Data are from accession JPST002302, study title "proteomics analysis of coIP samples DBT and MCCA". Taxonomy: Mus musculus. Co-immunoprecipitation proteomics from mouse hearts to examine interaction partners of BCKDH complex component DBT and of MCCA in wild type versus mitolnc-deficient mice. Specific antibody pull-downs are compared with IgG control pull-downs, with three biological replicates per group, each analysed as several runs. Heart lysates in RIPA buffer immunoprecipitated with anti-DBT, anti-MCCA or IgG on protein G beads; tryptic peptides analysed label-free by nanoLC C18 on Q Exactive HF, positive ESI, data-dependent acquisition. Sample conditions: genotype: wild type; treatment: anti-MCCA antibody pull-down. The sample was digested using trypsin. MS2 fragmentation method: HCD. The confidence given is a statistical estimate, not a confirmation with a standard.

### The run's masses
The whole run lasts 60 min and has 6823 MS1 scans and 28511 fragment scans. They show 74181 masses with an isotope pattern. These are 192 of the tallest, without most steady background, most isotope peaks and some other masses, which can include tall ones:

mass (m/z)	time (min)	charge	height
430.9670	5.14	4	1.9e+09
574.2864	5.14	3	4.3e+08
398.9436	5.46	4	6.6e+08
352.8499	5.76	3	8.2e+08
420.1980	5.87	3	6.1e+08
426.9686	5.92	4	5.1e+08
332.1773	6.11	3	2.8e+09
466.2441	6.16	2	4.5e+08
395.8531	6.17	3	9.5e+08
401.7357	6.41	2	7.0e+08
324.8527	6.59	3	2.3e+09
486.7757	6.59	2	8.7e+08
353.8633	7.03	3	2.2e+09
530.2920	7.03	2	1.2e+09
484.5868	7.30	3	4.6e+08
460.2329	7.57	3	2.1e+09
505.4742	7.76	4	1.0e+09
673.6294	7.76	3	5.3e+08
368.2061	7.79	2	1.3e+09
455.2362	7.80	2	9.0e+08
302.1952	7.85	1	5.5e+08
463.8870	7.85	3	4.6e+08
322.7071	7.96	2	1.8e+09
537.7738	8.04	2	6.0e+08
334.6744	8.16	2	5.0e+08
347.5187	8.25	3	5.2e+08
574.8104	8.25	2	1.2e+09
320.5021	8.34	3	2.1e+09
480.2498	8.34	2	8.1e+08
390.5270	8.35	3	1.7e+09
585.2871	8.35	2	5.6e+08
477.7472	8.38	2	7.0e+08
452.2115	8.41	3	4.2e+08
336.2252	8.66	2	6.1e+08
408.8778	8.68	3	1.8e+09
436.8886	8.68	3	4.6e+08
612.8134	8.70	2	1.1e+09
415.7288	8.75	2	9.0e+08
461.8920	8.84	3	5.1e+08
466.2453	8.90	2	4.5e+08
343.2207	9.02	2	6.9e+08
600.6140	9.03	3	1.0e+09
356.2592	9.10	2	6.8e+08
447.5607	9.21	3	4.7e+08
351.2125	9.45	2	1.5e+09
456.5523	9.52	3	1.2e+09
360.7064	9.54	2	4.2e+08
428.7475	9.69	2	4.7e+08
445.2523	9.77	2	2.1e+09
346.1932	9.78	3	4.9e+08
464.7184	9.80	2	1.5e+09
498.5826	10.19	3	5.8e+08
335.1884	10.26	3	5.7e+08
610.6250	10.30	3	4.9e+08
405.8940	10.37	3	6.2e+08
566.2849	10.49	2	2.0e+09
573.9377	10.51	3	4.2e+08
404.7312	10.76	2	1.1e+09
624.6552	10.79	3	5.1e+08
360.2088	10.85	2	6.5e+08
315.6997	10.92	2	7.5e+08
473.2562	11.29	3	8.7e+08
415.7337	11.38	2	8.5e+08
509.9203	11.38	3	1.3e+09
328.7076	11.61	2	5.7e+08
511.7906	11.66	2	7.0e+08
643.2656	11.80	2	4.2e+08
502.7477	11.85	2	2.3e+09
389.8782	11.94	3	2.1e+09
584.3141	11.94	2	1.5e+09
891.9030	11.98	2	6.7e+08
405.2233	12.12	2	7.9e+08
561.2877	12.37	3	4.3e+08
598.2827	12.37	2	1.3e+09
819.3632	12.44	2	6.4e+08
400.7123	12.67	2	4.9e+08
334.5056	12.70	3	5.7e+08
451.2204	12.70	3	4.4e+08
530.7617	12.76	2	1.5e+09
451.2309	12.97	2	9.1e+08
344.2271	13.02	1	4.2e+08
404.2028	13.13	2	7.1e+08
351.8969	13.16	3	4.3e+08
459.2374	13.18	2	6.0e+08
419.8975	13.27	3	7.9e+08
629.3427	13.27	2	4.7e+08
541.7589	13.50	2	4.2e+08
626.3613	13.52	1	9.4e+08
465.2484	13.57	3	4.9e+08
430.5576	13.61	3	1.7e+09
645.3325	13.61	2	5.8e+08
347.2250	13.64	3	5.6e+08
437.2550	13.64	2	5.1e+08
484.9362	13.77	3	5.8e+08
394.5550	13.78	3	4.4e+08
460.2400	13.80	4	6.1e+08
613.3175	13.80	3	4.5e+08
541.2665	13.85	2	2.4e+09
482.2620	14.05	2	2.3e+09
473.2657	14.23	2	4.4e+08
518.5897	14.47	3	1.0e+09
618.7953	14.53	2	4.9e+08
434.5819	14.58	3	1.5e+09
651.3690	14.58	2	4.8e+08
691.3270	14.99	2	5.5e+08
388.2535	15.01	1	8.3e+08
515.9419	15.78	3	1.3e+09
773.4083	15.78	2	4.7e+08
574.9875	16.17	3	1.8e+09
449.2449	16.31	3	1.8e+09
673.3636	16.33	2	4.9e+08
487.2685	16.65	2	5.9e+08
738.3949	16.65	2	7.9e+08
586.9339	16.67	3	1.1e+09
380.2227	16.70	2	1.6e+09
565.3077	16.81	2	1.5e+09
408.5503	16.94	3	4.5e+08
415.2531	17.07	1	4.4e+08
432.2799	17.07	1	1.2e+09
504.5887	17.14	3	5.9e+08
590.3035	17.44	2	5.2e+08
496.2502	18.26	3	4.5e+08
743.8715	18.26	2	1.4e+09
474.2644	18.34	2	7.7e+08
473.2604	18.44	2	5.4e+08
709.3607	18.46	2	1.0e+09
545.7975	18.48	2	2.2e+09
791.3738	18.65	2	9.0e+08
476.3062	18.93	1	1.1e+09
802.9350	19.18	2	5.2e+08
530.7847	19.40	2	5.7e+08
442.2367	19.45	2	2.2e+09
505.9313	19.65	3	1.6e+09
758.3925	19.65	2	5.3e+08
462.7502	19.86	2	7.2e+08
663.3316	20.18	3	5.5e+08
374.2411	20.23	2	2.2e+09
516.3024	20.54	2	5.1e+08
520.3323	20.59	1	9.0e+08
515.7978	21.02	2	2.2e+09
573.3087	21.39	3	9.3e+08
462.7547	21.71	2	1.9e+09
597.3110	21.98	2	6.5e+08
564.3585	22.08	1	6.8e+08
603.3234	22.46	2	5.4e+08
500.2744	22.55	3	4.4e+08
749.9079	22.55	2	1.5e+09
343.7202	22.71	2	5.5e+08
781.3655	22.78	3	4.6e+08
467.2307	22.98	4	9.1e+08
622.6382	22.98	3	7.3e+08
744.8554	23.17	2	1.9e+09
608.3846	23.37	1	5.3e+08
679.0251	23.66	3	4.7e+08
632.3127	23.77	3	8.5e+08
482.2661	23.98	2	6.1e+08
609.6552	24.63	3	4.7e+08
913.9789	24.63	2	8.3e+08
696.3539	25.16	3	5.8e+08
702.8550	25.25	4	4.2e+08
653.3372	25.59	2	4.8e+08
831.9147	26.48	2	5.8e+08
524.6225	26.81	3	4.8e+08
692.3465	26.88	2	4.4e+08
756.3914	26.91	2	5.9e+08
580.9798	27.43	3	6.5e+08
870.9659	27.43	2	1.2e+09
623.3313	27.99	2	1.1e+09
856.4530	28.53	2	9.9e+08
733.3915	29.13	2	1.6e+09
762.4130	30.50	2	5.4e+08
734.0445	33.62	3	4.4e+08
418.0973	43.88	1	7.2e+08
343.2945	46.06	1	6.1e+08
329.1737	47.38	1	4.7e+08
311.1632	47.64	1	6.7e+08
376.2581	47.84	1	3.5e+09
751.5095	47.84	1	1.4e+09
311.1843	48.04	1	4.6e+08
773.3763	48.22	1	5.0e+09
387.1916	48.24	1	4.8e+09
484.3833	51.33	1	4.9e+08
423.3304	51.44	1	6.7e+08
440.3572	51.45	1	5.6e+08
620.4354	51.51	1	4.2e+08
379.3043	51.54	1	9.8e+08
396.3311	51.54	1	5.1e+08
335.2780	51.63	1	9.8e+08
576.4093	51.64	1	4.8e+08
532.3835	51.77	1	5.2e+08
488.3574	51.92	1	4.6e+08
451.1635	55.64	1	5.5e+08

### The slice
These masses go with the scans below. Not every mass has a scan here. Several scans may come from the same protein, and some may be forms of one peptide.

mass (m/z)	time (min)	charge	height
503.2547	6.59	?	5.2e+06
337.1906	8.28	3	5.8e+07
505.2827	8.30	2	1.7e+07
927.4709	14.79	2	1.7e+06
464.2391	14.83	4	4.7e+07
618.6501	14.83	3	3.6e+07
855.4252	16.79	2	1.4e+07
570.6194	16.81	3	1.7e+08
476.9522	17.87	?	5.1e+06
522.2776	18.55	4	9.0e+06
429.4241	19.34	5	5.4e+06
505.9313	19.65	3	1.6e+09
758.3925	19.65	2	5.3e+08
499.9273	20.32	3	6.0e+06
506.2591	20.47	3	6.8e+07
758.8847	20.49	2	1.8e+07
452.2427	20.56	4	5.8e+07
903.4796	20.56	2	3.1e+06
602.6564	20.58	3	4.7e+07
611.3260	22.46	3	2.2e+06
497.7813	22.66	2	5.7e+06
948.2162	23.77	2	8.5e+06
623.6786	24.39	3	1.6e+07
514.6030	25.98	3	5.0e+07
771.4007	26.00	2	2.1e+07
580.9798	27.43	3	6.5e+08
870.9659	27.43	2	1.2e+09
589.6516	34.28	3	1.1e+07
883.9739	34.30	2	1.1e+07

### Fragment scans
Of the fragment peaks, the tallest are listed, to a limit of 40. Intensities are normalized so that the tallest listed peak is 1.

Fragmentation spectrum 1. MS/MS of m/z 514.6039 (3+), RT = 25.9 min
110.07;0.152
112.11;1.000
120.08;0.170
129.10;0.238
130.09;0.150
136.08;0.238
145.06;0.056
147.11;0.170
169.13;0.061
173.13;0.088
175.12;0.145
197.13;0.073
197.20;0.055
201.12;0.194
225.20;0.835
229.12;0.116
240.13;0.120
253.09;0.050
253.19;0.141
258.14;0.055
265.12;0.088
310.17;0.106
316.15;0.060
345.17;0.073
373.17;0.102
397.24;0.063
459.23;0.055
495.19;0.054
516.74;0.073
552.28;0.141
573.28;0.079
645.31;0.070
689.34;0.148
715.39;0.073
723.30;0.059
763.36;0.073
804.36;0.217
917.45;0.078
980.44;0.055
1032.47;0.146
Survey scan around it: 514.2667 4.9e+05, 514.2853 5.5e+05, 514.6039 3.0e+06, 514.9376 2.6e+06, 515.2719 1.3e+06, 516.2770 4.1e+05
Peaks accounted for:
ion	m/z
a1	112.11
a2	225.20
immonium Y	136.08
y1-H2O	129.10
y6	804.36
int. SL	201.12
y1	147.11
immonium H	110.07
y1-NH3	130.09
y5	689.34
y8	1032.47
b2	253.19
y4	552.28
int. LGS-H2O	240.13
int. LD	229.12
y2	310.17
int. GSLD	373.17
int. SL-CO	173.13
y9++	573.28
y7	917.45
y5++	345.17
y8++	516.74
y11++	645.31
b4	397.24
int. SLD	316.15
int. GS	145.06
int. LGS	258.14
y7++	459.23
int. DHNQ	495.19
int. DH	253.09
ID: [Delta:H(2)C(2)]-LLGSLDIDHNQYK (85%)

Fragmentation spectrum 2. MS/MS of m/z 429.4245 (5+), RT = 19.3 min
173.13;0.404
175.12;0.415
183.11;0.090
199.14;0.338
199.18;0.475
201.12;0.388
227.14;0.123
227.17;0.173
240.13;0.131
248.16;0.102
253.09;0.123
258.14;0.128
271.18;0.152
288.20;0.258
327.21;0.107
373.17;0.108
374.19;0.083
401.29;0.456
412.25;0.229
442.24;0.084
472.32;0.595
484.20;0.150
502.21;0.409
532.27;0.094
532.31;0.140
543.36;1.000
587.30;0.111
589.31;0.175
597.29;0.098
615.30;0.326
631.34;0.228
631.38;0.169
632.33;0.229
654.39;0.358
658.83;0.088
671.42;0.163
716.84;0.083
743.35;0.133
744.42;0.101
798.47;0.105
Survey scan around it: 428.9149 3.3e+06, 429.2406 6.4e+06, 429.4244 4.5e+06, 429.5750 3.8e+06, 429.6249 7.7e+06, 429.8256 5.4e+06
Peaks accounted for:
ion	m/z
a2	199.18
y5	589.31
b2	227.17
y2	248.16
y10++	658.83
y4	442.24
ID: LLGSLDIDHNQYK[Carbamidomethyl]FGHTK (25%) / LLGSLDIDH[Carbamidomethyl]NQYKFGHTK (10%)

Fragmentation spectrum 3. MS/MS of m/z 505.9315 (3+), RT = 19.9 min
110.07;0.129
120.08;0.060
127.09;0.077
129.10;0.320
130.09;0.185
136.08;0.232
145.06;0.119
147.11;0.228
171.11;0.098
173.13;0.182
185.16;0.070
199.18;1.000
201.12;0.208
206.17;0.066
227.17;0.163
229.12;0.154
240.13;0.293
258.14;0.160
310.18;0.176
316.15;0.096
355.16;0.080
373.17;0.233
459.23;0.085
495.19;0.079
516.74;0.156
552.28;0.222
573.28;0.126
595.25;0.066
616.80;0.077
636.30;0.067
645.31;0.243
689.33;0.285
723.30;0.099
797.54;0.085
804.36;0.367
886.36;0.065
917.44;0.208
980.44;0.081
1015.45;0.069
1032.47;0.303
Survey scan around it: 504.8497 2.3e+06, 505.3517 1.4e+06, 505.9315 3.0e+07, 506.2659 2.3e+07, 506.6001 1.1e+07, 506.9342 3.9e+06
Compared with scan 1, this peptide measures about 26.02 Da lighter. The peaks in common include that scan's y5, y6, y7, y7++, y8, y8++, y9++ and y11++. Moved by the same mass: scan 1's b2 to 227.17.
Peaks accounted for:
ion	m/z
a2	199.18
y6	804.36
y1-H2O	129.10
y8	1032.47
int. LGS-H2O	240.13
y5	689.33
y11++	645.31
int. GSLD	373.17
immonium Y	136.08
y1	147.11
y4	552.28
int. SL	201.12
y7	917.44
y1-NH3	130.09
int. SL-CO	173.13
y2	310.18
b2	227.17
int. LGS	258.14
y8++	516.74
int. LD	229.12
immonium H	110.07
y9++	573.28
int. GS	145.06
int. LG	171.11
int. SLD	316.15
y7++	459.23
int. DHNQ	495.19
y10++	616.80
y8-NH3	1015.45
y11-H2O++	636.30
ID: LLGSLDIDHNQYK (99%)

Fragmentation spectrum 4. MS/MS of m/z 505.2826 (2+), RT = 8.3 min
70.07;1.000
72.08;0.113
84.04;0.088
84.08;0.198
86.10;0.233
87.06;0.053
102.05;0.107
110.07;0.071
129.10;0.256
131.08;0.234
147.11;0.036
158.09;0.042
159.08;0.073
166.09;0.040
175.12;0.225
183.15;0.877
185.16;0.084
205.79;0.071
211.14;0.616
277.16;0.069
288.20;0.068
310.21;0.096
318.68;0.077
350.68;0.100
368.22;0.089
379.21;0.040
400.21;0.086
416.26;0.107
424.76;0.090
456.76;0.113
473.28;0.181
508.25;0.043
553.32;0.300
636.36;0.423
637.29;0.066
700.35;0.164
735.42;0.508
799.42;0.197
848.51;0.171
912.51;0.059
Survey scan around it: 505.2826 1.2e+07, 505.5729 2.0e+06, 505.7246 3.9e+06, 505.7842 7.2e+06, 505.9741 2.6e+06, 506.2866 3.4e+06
Peaks accounted for:
ion	m/z
immonium P	70.07
a2	183.15
b2	211.14
y6-CH4SO	735.42
y5-CH4SO	636.36
y4	553.32
immonium L/I	86.10
y1	175.12
y6	799.42
parent-CH4SO++	473.28
y7-CH4SO	848.51
y5	700.35
y7++	456.76
immonium V	72.08
y3	416.26
y5++	350.68
b3	310.21
y7-CH4SO++	424.76
y6-CH4SO++	368.22
immonium Q-NH3	84.04
y6++	400.21
y5-CH4SO++	318.68
immonium H	110.07
y4++	277.16
y2	288.20
y7	912.51
y1-NH3	158.09
int. HQL	379.21
ID: PLVM[Oxidation]HQLR (99%)

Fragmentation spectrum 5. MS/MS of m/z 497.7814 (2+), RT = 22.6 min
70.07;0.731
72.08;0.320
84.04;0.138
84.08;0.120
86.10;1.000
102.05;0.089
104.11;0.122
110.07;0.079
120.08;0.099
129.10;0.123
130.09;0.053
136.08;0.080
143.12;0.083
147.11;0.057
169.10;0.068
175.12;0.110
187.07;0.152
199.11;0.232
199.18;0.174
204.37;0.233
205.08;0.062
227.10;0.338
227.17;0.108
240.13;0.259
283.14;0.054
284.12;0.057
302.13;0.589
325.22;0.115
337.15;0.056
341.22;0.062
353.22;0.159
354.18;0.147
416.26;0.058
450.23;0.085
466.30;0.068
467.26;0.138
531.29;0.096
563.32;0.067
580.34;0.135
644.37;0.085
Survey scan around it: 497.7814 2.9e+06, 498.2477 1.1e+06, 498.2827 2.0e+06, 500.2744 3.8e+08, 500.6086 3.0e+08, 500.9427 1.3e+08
Peaks accounted for:
ion	m/z
immonium L/I	86.10
immonium P	70.07
y3	302.13
int. PE	227.10
int. PAA	240.13
int. PE-CO	199.11
a2	199.18
int. PAAI	353.22
y2-H2O	187.07
int. NPAA	354.18
immonium E-H2O	84.04
b6	580.34
b2	227.17
immonium E	102.05
int. PA	169.10
b6-NH3	563.32
b3	341.22
y2	205.08
y3-H2O	284.12
int. NPA	283.14
ID: ILNPAAIPEG (99%)

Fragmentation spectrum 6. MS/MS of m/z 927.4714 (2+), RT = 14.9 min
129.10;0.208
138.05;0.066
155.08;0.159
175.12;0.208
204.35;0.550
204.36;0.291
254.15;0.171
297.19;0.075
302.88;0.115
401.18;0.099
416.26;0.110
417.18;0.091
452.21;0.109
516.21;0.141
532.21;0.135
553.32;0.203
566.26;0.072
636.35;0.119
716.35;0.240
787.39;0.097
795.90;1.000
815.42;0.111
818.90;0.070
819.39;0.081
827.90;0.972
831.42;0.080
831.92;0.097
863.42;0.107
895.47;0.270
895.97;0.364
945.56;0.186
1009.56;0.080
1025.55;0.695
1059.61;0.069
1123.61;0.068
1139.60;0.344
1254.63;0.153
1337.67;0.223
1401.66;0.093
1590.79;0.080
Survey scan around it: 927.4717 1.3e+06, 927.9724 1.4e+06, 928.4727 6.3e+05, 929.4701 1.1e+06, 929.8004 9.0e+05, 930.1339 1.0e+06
Relative to scan 4, the neutral mass is about 844.38 Da heavier. The peaks in common include that scan's y1, y3 and y4.
Peaks accounted for:
ion	m/z
y14-CH4SO++	795.90
y14++	827.90
y8	1025.55
parent-CH4SO++ M+1	895.97
y9	1139.60
parent-CH4SO++	895.47
y5	716.35
y11-CH4SO	1337.67
y1	175.12
y4	553.32
int. PGV	254.15
int. PG	155.08
y10	1254.63
int. PGVM[Oxidation]D	516.21
y6	815.42
y3	416.26
y15++	863.42
int. PGVM[Oxidation]	401.18
y15-CH4SO++ M+1	831.92
y11	1401.66
y14-NH3++	819.39
y14-CH4SO	1590.79
y15-CH4SO++	831.42
b3	297.19
y14-H2O++	818.90
ID: KAPGVM[Oxidation]DNPLVM[Dioxidation]HQLR (85%)

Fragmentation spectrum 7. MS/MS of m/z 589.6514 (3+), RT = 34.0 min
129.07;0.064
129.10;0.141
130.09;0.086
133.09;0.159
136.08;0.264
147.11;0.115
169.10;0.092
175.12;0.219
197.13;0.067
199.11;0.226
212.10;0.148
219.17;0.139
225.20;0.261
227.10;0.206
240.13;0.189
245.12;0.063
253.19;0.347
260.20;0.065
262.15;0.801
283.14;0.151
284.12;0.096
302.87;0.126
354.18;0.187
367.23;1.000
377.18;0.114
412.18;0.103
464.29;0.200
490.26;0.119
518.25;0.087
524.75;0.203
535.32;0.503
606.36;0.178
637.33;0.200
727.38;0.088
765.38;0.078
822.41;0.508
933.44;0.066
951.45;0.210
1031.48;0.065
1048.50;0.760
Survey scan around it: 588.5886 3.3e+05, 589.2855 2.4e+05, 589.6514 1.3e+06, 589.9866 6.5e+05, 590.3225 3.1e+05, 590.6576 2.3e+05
Peaks accounted for:
ion	m/z
b3	367.23
y2	262.15
y9	1048.50
y7	822.41
b5	535.32
b2	253.19
a2	225.20
int. PE-CO	199.11
y1	175.12
y8	951.45
int. PE	227.10
y9++	524.75
y5	637.33
b4	464.29
int. PAA	240.13
int. NPAA	354.18
b6	606.36
int. NPA	283.14
int. NP	212.10
y4	490.26
y3	377.18
int. PEGQ	412.18
int. PEG	284.12
int. PA	169.10
y6	765.38
y8-H2O	933.44
y9-NH3	1031.48
y2-NH3	245.12
ID: [Delta:H(2)C(2)]-ILNPAAIPEGQFIDSR (90%)

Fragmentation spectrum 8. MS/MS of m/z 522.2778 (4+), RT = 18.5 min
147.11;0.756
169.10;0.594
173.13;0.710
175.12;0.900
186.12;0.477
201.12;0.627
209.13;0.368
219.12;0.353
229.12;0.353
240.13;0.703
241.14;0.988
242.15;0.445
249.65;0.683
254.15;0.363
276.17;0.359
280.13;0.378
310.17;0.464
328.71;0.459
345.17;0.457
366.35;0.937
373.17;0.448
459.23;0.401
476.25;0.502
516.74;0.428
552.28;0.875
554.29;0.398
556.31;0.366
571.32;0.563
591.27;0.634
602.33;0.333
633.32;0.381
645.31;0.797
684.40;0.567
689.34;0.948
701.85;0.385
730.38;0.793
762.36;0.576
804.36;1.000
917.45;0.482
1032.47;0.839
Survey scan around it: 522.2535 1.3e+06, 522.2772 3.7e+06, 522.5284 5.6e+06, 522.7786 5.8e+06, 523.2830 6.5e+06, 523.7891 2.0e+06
Peaks accounted for:
ion	m/z
y6	804.36
y5	689.34
y4	552.28
y8	1032.47
y11++	645.31
y1	147.11
int. SL-CO	173.13
int. SL	201.12
b6	684.40
b5	571.32
y7	917.45
y2	310.17
y5++	345.17
int. GSLD	373.17
y8++	516.74
y7++	459.23
b5-NH3	554.29
y12++	701.85
int. LD	229.12
ID: K[Carbamidomethyl]GAEKLLGSLDIDHNQYK (40%) / KGAEK[Carbamidomethyl]LLGSLDIDHNQYK (35%)

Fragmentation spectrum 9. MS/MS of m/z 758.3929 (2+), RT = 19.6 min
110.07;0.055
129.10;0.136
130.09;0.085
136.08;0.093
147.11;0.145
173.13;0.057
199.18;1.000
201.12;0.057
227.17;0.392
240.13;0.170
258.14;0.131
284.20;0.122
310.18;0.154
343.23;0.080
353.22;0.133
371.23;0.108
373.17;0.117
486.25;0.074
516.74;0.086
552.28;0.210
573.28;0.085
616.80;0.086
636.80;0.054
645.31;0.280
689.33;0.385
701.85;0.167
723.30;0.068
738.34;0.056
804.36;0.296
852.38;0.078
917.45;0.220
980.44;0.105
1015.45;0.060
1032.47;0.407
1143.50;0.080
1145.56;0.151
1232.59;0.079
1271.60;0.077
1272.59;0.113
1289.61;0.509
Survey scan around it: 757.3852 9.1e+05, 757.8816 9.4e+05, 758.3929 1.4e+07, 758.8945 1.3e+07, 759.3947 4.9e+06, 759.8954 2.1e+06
The same neutral mass as scan 3, at another charge and at about the same time. The peaks in common include scan 3's y5, y6, y7, y8, y8++, y9++, y10++ and y11++.
Peaks accounted for:
ion	m/z
a2	199.18
y11	1289.61
y8	1032.47
b2	227.17
y5	689.33
y6	804.36
y11++	645.31
y7	917.45
y4	552.28
int. LGS-H2O	240.13
y12++	701.85
y2	310.18
y9	1145.56
y1	147.11
y1-H2O	129.10
b4-H2O	353.22
int. LGS	258.14
b3	284.20
int. GSLD	373.17
y11-NH3	1272.59
b4	371.23
immonium Y	136.08
y8++	516.74
y10++	616.80
y9++	573.28
y1-NH3	130.09
a4	343.23
y10	1232.59
y11-H2O	1271.60
y8-NH3	1015.45
int. SL-CO	173.13
int. SL	201.12
immonium H	110.07
y11-NH3++	636.80
ID: LLGSLDIDHNQYK (99%)

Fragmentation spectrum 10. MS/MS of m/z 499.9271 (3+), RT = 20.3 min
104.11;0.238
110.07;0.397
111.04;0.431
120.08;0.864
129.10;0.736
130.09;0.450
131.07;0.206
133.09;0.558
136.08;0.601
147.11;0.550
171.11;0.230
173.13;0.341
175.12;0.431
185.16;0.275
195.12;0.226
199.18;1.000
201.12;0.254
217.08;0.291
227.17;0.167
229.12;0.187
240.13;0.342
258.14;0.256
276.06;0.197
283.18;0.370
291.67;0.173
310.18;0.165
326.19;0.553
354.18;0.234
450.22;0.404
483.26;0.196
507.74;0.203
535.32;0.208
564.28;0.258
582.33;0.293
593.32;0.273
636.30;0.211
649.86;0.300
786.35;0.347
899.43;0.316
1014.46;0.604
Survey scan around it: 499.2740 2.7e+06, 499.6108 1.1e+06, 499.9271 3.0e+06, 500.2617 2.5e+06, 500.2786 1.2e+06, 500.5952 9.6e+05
Compared with scan 9, this peptide measures about 18.01 Da lighter. The peaks in common include scan 9's b2, y1 and y2. Shifted by that mass, divided by the ion's charge: that scan's y6 to 786.35, y7 to 899.43, y8 to 1014.46, y8++ to 507.74, y9++ to 564.28.
Peaks accounted for:
ion	m/z
a2	199.18
y1-H2O	129.10
y8	1014.46
immonium Y	136.08
y1	147.11
y1-NH3	130.09
y7++	450.22
immonium H	110.07
y6	786.35
int. LGS-H2O	240.13
y7	899.43
y9++	564.28
int. LGS	258.14
y11++	636.30
y8++	507.74
b2	227.17
y2	310.18
ID: LLGSLDID[Dehydrated]HNQYK (85%)

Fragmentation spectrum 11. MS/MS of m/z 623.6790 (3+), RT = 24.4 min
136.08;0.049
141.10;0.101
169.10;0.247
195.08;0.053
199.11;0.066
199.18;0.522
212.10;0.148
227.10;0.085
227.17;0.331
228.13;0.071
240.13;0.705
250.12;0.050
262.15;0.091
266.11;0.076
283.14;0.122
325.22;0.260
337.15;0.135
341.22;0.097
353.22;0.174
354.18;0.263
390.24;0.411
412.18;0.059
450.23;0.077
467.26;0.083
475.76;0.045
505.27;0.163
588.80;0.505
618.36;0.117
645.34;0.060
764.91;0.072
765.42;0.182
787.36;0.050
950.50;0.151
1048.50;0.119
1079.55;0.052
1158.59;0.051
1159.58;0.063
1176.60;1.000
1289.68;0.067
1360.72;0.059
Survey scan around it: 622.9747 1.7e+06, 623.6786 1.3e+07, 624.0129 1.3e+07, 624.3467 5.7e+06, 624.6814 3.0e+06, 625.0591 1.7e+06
Compared with scan 5, this peptide measures about 874.47 Da heavier. Recurring here: that scan's b2 and b3. Shifted by that mass: scan 5's y2 to 1079.55 (y9 here), y3 to 1176.60 (y10 here).
Peaks accounted for:
ion	m/z
y10	1176.60
int. PAA	240.13
a2	199.18
y10++	588.80
y3	390.24
b2	227.17
int. NPAA	354.18
int. PA	169.10
y6	765.42
int. PAAI	353.22
y4	505.27
y8	950.50
int. NP	212.10
int. NPA	283.14
y5	618.36
int. PA-CO	141.10
b3	341.22
int. PE	227.10
y14++	764.91
int. LN	228.13
y11	1289.68
int. PE-CO	199.11
y10-NH3	1159.58
y11++	645.34
y12	1360.72
int. PEGQ	412.18
y9	1079.55
y10-H2O	1158.59
y8++	475.76
ID: ILNPAAIPEGQFIDSRK (99%)

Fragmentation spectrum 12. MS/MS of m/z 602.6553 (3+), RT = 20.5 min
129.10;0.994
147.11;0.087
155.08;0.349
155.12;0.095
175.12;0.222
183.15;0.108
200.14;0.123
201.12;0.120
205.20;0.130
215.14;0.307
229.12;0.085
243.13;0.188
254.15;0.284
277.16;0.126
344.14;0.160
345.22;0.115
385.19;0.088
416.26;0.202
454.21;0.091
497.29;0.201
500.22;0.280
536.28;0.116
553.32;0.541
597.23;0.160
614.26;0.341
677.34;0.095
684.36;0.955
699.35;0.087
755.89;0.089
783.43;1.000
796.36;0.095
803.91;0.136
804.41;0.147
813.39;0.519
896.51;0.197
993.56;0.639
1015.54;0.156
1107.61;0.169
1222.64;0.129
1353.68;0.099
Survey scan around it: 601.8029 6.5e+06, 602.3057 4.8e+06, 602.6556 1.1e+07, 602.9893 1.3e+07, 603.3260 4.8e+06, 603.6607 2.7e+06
Compared with scan 6, this peptide measures about 47.98 Da lighter. Shared peaks include that scan's y1, y3 and y4. Moved by the same mass, divided by the ion's charge: scan 6's y11 to 1353.68, y14++ to 803.91.
Peaks accounted for:
ion	m/z
y6	783.43
y5	684.36
y8	993.56
y4	553.32
b8	813.39
int. PG	155.08
int. PGVMDN	614.26
int. PGV	254.15
int. PGVMD	500.22
y1	175.12
y3	416.26
y8++	497.29
y7	896.51
y9	1107.61
y14++ M+1	804.41
y14++	803.91
y10	1222.64
y4++	277.16
b2	200.14
y14+++	536.28
y11	1353.68
y11++	677.34
b8-NH3	796.36
int. PGVM	385.19
b7	699.35
ID: KAPGVMDNPLVMHQLR (99%)

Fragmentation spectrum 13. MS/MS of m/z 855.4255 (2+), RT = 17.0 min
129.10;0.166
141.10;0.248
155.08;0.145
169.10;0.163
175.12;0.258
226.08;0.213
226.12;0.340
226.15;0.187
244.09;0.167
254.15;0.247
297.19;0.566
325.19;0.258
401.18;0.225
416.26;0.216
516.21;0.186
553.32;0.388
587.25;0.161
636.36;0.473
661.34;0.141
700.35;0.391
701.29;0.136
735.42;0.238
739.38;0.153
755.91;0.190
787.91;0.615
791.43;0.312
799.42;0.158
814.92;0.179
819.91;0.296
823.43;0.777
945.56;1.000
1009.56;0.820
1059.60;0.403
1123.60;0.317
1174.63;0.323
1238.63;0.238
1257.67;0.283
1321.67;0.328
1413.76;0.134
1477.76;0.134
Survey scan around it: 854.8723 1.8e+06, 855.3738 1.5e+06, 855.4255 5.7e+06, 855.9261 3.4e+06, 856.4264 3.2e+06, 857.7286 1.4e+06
Relative to scan 4, this peptide measures about 700.29 Da heavier. The peaks in common include scan 4's y1, y3, y4, y5 and y6.
Peaks accounted for:
ion	m/z
y8-CH4SO	945.56
y8	1009.56
parent-CH4SO++	823.43
y14-CH4SO++	787.91
a4	297.19
y5-CH4SO	636.36
y9-CH4SO	1059.60
y5	700.35
y4	553.32
b3	226.12
y11-CH4SO	1321.67
y10-CH4SO	1174.63
y9	1123.60
y14++	819.91
y1	175.12
b4	325.19
a2	141.10
int. PGV	254.15
y6-CH4SO	735.42
y10	1238.63
int. PGVM[Oxidation]	401.18
y3	416.26
int. PGVM[Oxidation]D	516.21
b2	169.10
b6	587.25
y6	799.42
b7	701.29
y13-CH4SO	1477.76
ID: APGVM[Oxidation]DNPLVM[Oxidation]HQLR (99%)

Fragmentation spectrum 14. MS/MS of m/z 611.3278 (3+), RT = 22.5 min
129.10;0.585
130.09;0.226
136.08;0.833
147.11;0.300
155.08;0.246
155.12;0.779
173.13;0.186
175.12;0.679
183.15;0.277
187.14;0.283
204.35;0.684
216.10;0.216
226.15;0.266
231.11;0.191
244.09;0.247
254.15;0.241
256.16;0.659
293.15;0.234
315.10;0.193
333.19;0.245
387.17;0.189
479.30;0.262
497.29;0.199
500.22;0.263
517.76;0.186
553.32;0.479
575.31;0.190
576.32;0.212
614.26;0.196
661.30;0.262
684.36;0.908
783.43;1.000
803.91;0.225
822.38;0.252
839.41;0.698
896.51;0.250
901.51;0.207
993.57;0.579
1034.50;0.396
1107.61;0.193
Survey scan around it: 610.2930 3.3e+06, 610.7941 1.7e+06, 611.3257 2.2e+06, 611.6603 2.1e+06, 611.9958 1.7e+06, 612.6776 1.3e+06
Against scan 12, the neutral mass is about 26.02 Da heavier. The peaks in common include scan 12's y4, y5, y6, y7, y8, y8++, y9 and y14++. Shifted by that mass: that scan's b2 to 226.15, b8 to 839.41.
Peaks accounted for:
ion	m/z
y6	783.43
y5	684.36
b1	155.12
b8	839.41
y1	175.12
y8	993.57
y4	553.32
b2	226.15
int. PGVMD	500.22
b5	479.30
b8-NH3	822.38
y7	896.51
int. PG	155.08
int. PGV	254.15
y14++	803.91
y8++	497.29
int. PGVMDN	614.26
y9	1107.61
ID: [Delta:H(2)C(2)]-KAPGVMDNPLVMHQLR (85%)

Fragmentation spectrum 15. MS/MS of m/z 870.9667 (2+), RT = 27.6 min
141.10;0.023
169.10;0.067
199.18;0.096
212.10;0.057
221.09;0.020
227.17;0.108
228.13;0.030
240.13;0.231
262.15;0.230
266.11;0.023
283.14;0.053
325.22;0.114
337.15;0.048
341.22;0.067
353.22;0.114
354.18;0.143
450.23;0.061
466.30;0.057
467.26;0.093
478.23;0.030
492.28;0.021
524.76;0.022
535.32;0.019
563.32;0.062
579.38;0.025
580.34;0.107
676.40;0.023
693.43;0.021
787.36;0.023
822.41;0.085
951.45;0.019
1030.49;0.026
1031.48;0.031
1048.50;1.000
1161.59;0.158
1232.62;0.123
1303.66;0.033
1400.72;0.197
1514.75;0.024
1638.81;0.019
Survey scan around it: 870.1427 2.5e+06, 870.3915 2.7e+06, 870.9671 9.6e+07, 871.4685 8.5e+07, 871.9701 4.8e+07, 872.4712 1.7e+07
Against scan 7, this peptide measures about 26.01 Da lighter. Shared peaks include that scan's y2, y7, y8, y9 and y9++. Moved by the same mass: that scan's b2 to 227.17, b3 to 341.22, b6 to 580.34.
Peaks accounted for:
ion	m/z
y9	1048.50
int. PAA	240.13
y2	262.15
y13	1400.72
y10	1161.59
int. NPAA	354.18
y11	1232.62
int. PAAI	353.22
b2	227.17
b6	580.34
a2	199.18
y7	822.41
int. PA	169.10
b3	341.22
b6-NH3	563.32
int. NP	212.10
int. NPA	283.14
y12	1303.66
y9-NH3	1031.48
int. LN	228.13
y9-H2O	1030.49
y14	1514.75
int. PA-CO	141.10
b7-NH3	676.40
y9++	524.76
b5-NH3	492.28
b7	693.43
y8	951.45
ID: ILNPAAIPEGQFIDSR (99%)

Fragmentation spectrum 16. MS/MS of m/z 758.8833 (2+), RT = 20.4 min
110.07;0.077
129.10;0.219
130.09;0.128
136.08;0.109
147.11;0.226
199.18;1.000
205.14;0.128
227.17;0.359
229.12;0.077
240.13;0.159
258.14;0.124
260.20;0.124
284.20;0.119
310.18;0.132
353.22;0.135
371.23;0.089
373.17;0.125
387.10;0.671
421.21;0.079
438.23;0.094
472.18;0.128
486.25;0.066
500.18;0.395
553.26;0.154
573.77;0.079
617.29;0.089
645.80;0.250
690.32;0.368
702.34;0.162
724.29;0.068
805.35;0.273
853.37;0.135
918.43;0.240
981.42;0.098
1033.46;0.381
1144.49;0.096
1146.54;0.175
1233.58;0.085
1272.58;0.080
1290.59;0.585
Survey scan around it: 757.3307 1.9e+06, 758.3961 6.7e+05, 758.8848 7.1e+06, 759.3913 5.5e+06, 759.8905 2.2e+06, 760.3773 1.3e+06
Relative to scan 3, the neutral mass is about 0.98 Da heavier. Recurring here: scan 3's b2, y1 and y2. Moved by the same mass: scan 3's y4 to 553.26, y5 to 690.32, y6 to 805.35, y7 to 918.43, y8 to 1033.46.
Peaks accounted for:
ion	m/z
a2	199.18
y11	1290.59
y8	1033.46
y5	690.32
b2	227.17
y6	805.35
y11++	645.80
y7	918.43
y1	147.11
y1-H2O	129.10
y9	1146.54
y12++	702.34
int. LGS-H2O	240.13
y4	553.26
b4-H2O	353.22
y2	310.18
y1-NH3	130.09
int. GSLD	373.17
int. LGS	258.14
b3	284.20
immonium Y	136.08
y3	438.23
y10++	617.29
b4	371.23
y10	1233.58
y11-H2O	1272.58
y9++	573.77
y3-NH3	421.21
immonium H	110.07
int. LD	229.12
ID: LLGSLDIDHN[Deamidated]QYK (95%)

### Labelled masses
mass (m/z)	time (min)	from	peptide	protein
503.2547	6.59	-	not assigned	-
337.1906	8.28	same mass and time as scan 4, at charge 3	PLVM[Oxidation]HQLR	Myh6 (or a close relative)
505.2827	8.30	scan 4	PLVM[Oxidation]HQLR	Myh6 (or a close relative)
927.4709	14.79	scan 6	KAPGVM[Oxidation]DNPLVM[Dioxidation]HQLR	Myh6
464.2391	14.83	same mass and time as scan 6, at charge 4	KAPGVM[Oxidation]DNPLVM[Dioxidation]HQLR	Myh6
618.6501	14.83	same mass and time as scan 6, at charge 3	KAPGVM[Oxidation]DNPLVM[Dioxidation]HQLR	Myh6
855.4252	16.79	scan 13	APGVM[Oxidation]DNPLVM[Oxidation]HQLR	Myh6
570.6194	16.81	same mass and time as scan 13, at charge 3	APGVM[Oxidation]DNPLVM[Oxidation]HQLR	Myh6
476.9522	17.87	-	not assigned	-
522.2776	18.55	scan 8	K[Carbamidomethyl]GAEKLLGSLDIDHNQYK (only a guess)	Myh6 (or a close relative), if the peptide is right
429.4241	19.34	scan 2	LLGSLDIDHNQYK[Carbamidomethyl]FGHTK (only a guess)	Myh6 (or a close relative), if the peptide is right
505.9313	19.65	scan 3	LLGSLDIDHNQYK	Myh6 (or a close relative)
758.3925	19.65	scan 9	LLGSLDIDHNQYK	Myh6 (or a close relative)
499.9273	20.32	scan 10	LLGSLDID[Dehydrated]HNQYK	Myh6 (or a close relative)
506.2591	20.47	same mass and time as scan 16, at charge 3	LLGSLDIDHN[Deamidated]QYK	Myh6 (or a close relative)
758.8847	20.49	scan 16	LLGSLDIDHN[Deamidated]QYK	Myh6 (or a close relative)
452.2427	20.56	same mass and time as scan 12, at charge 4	KAPGVMDNPLVMHQLR	Myh6
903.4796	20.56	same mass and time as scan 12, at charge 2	KAPGVMDNPLVMHQLR	Myh6
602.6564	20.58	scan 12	KAPGVMDNPLVMHQLR	Myh6
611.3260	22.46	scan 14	[Delta:H(2)C(2)]-KAPGVMDNPLVMHQLR	Myh6
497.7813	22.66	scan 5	ILNPAAIPEG	Myh6 (or a close relative)
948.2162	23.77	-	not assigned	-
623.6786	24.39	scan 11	ILNPAAIPEGQFIDSRK	Myh6 (or a close relative)
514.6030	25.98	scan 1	[Delta:H(2)C(2)]-LLGSLDIDHNQYK	Myh6 (or a close relative)
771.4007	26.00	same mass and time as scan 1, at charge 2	[Delta:H(2)C(2)]-LLGSLDIDHNQYK	Myh6 (or a close relative)
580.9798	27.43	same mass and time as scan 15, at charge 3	ILNPAAIPEGQFIDSR	Myh6 (or a close relative)
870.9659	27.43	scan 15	ILNPAAIPEGQFIDSR	Myh6 (or a close relative)
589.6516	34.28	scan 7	[Delta:H(2)C(2)]-ILNPAAIPEGQFIDSR	Myh6 (or a close relative)
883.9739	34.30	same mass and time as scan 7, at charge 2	[Delta:H(2)C(2)]-ILNPAAIPEGQFIDSR	Myh6 (or a close relative)

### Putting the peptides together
- Scans 1, 3, 4, 5, 6, 7, 9, 10, 11, 12, 13, 14, 15 and 16: 7 peptides of Myosin-6 (Myh6, Q02566). These scans cover residues 681-696, 726-742 and 747-759 of its 1938 residues. 5 of the peptides could also come from a close relative. Scans 2 and 8 may belong here too.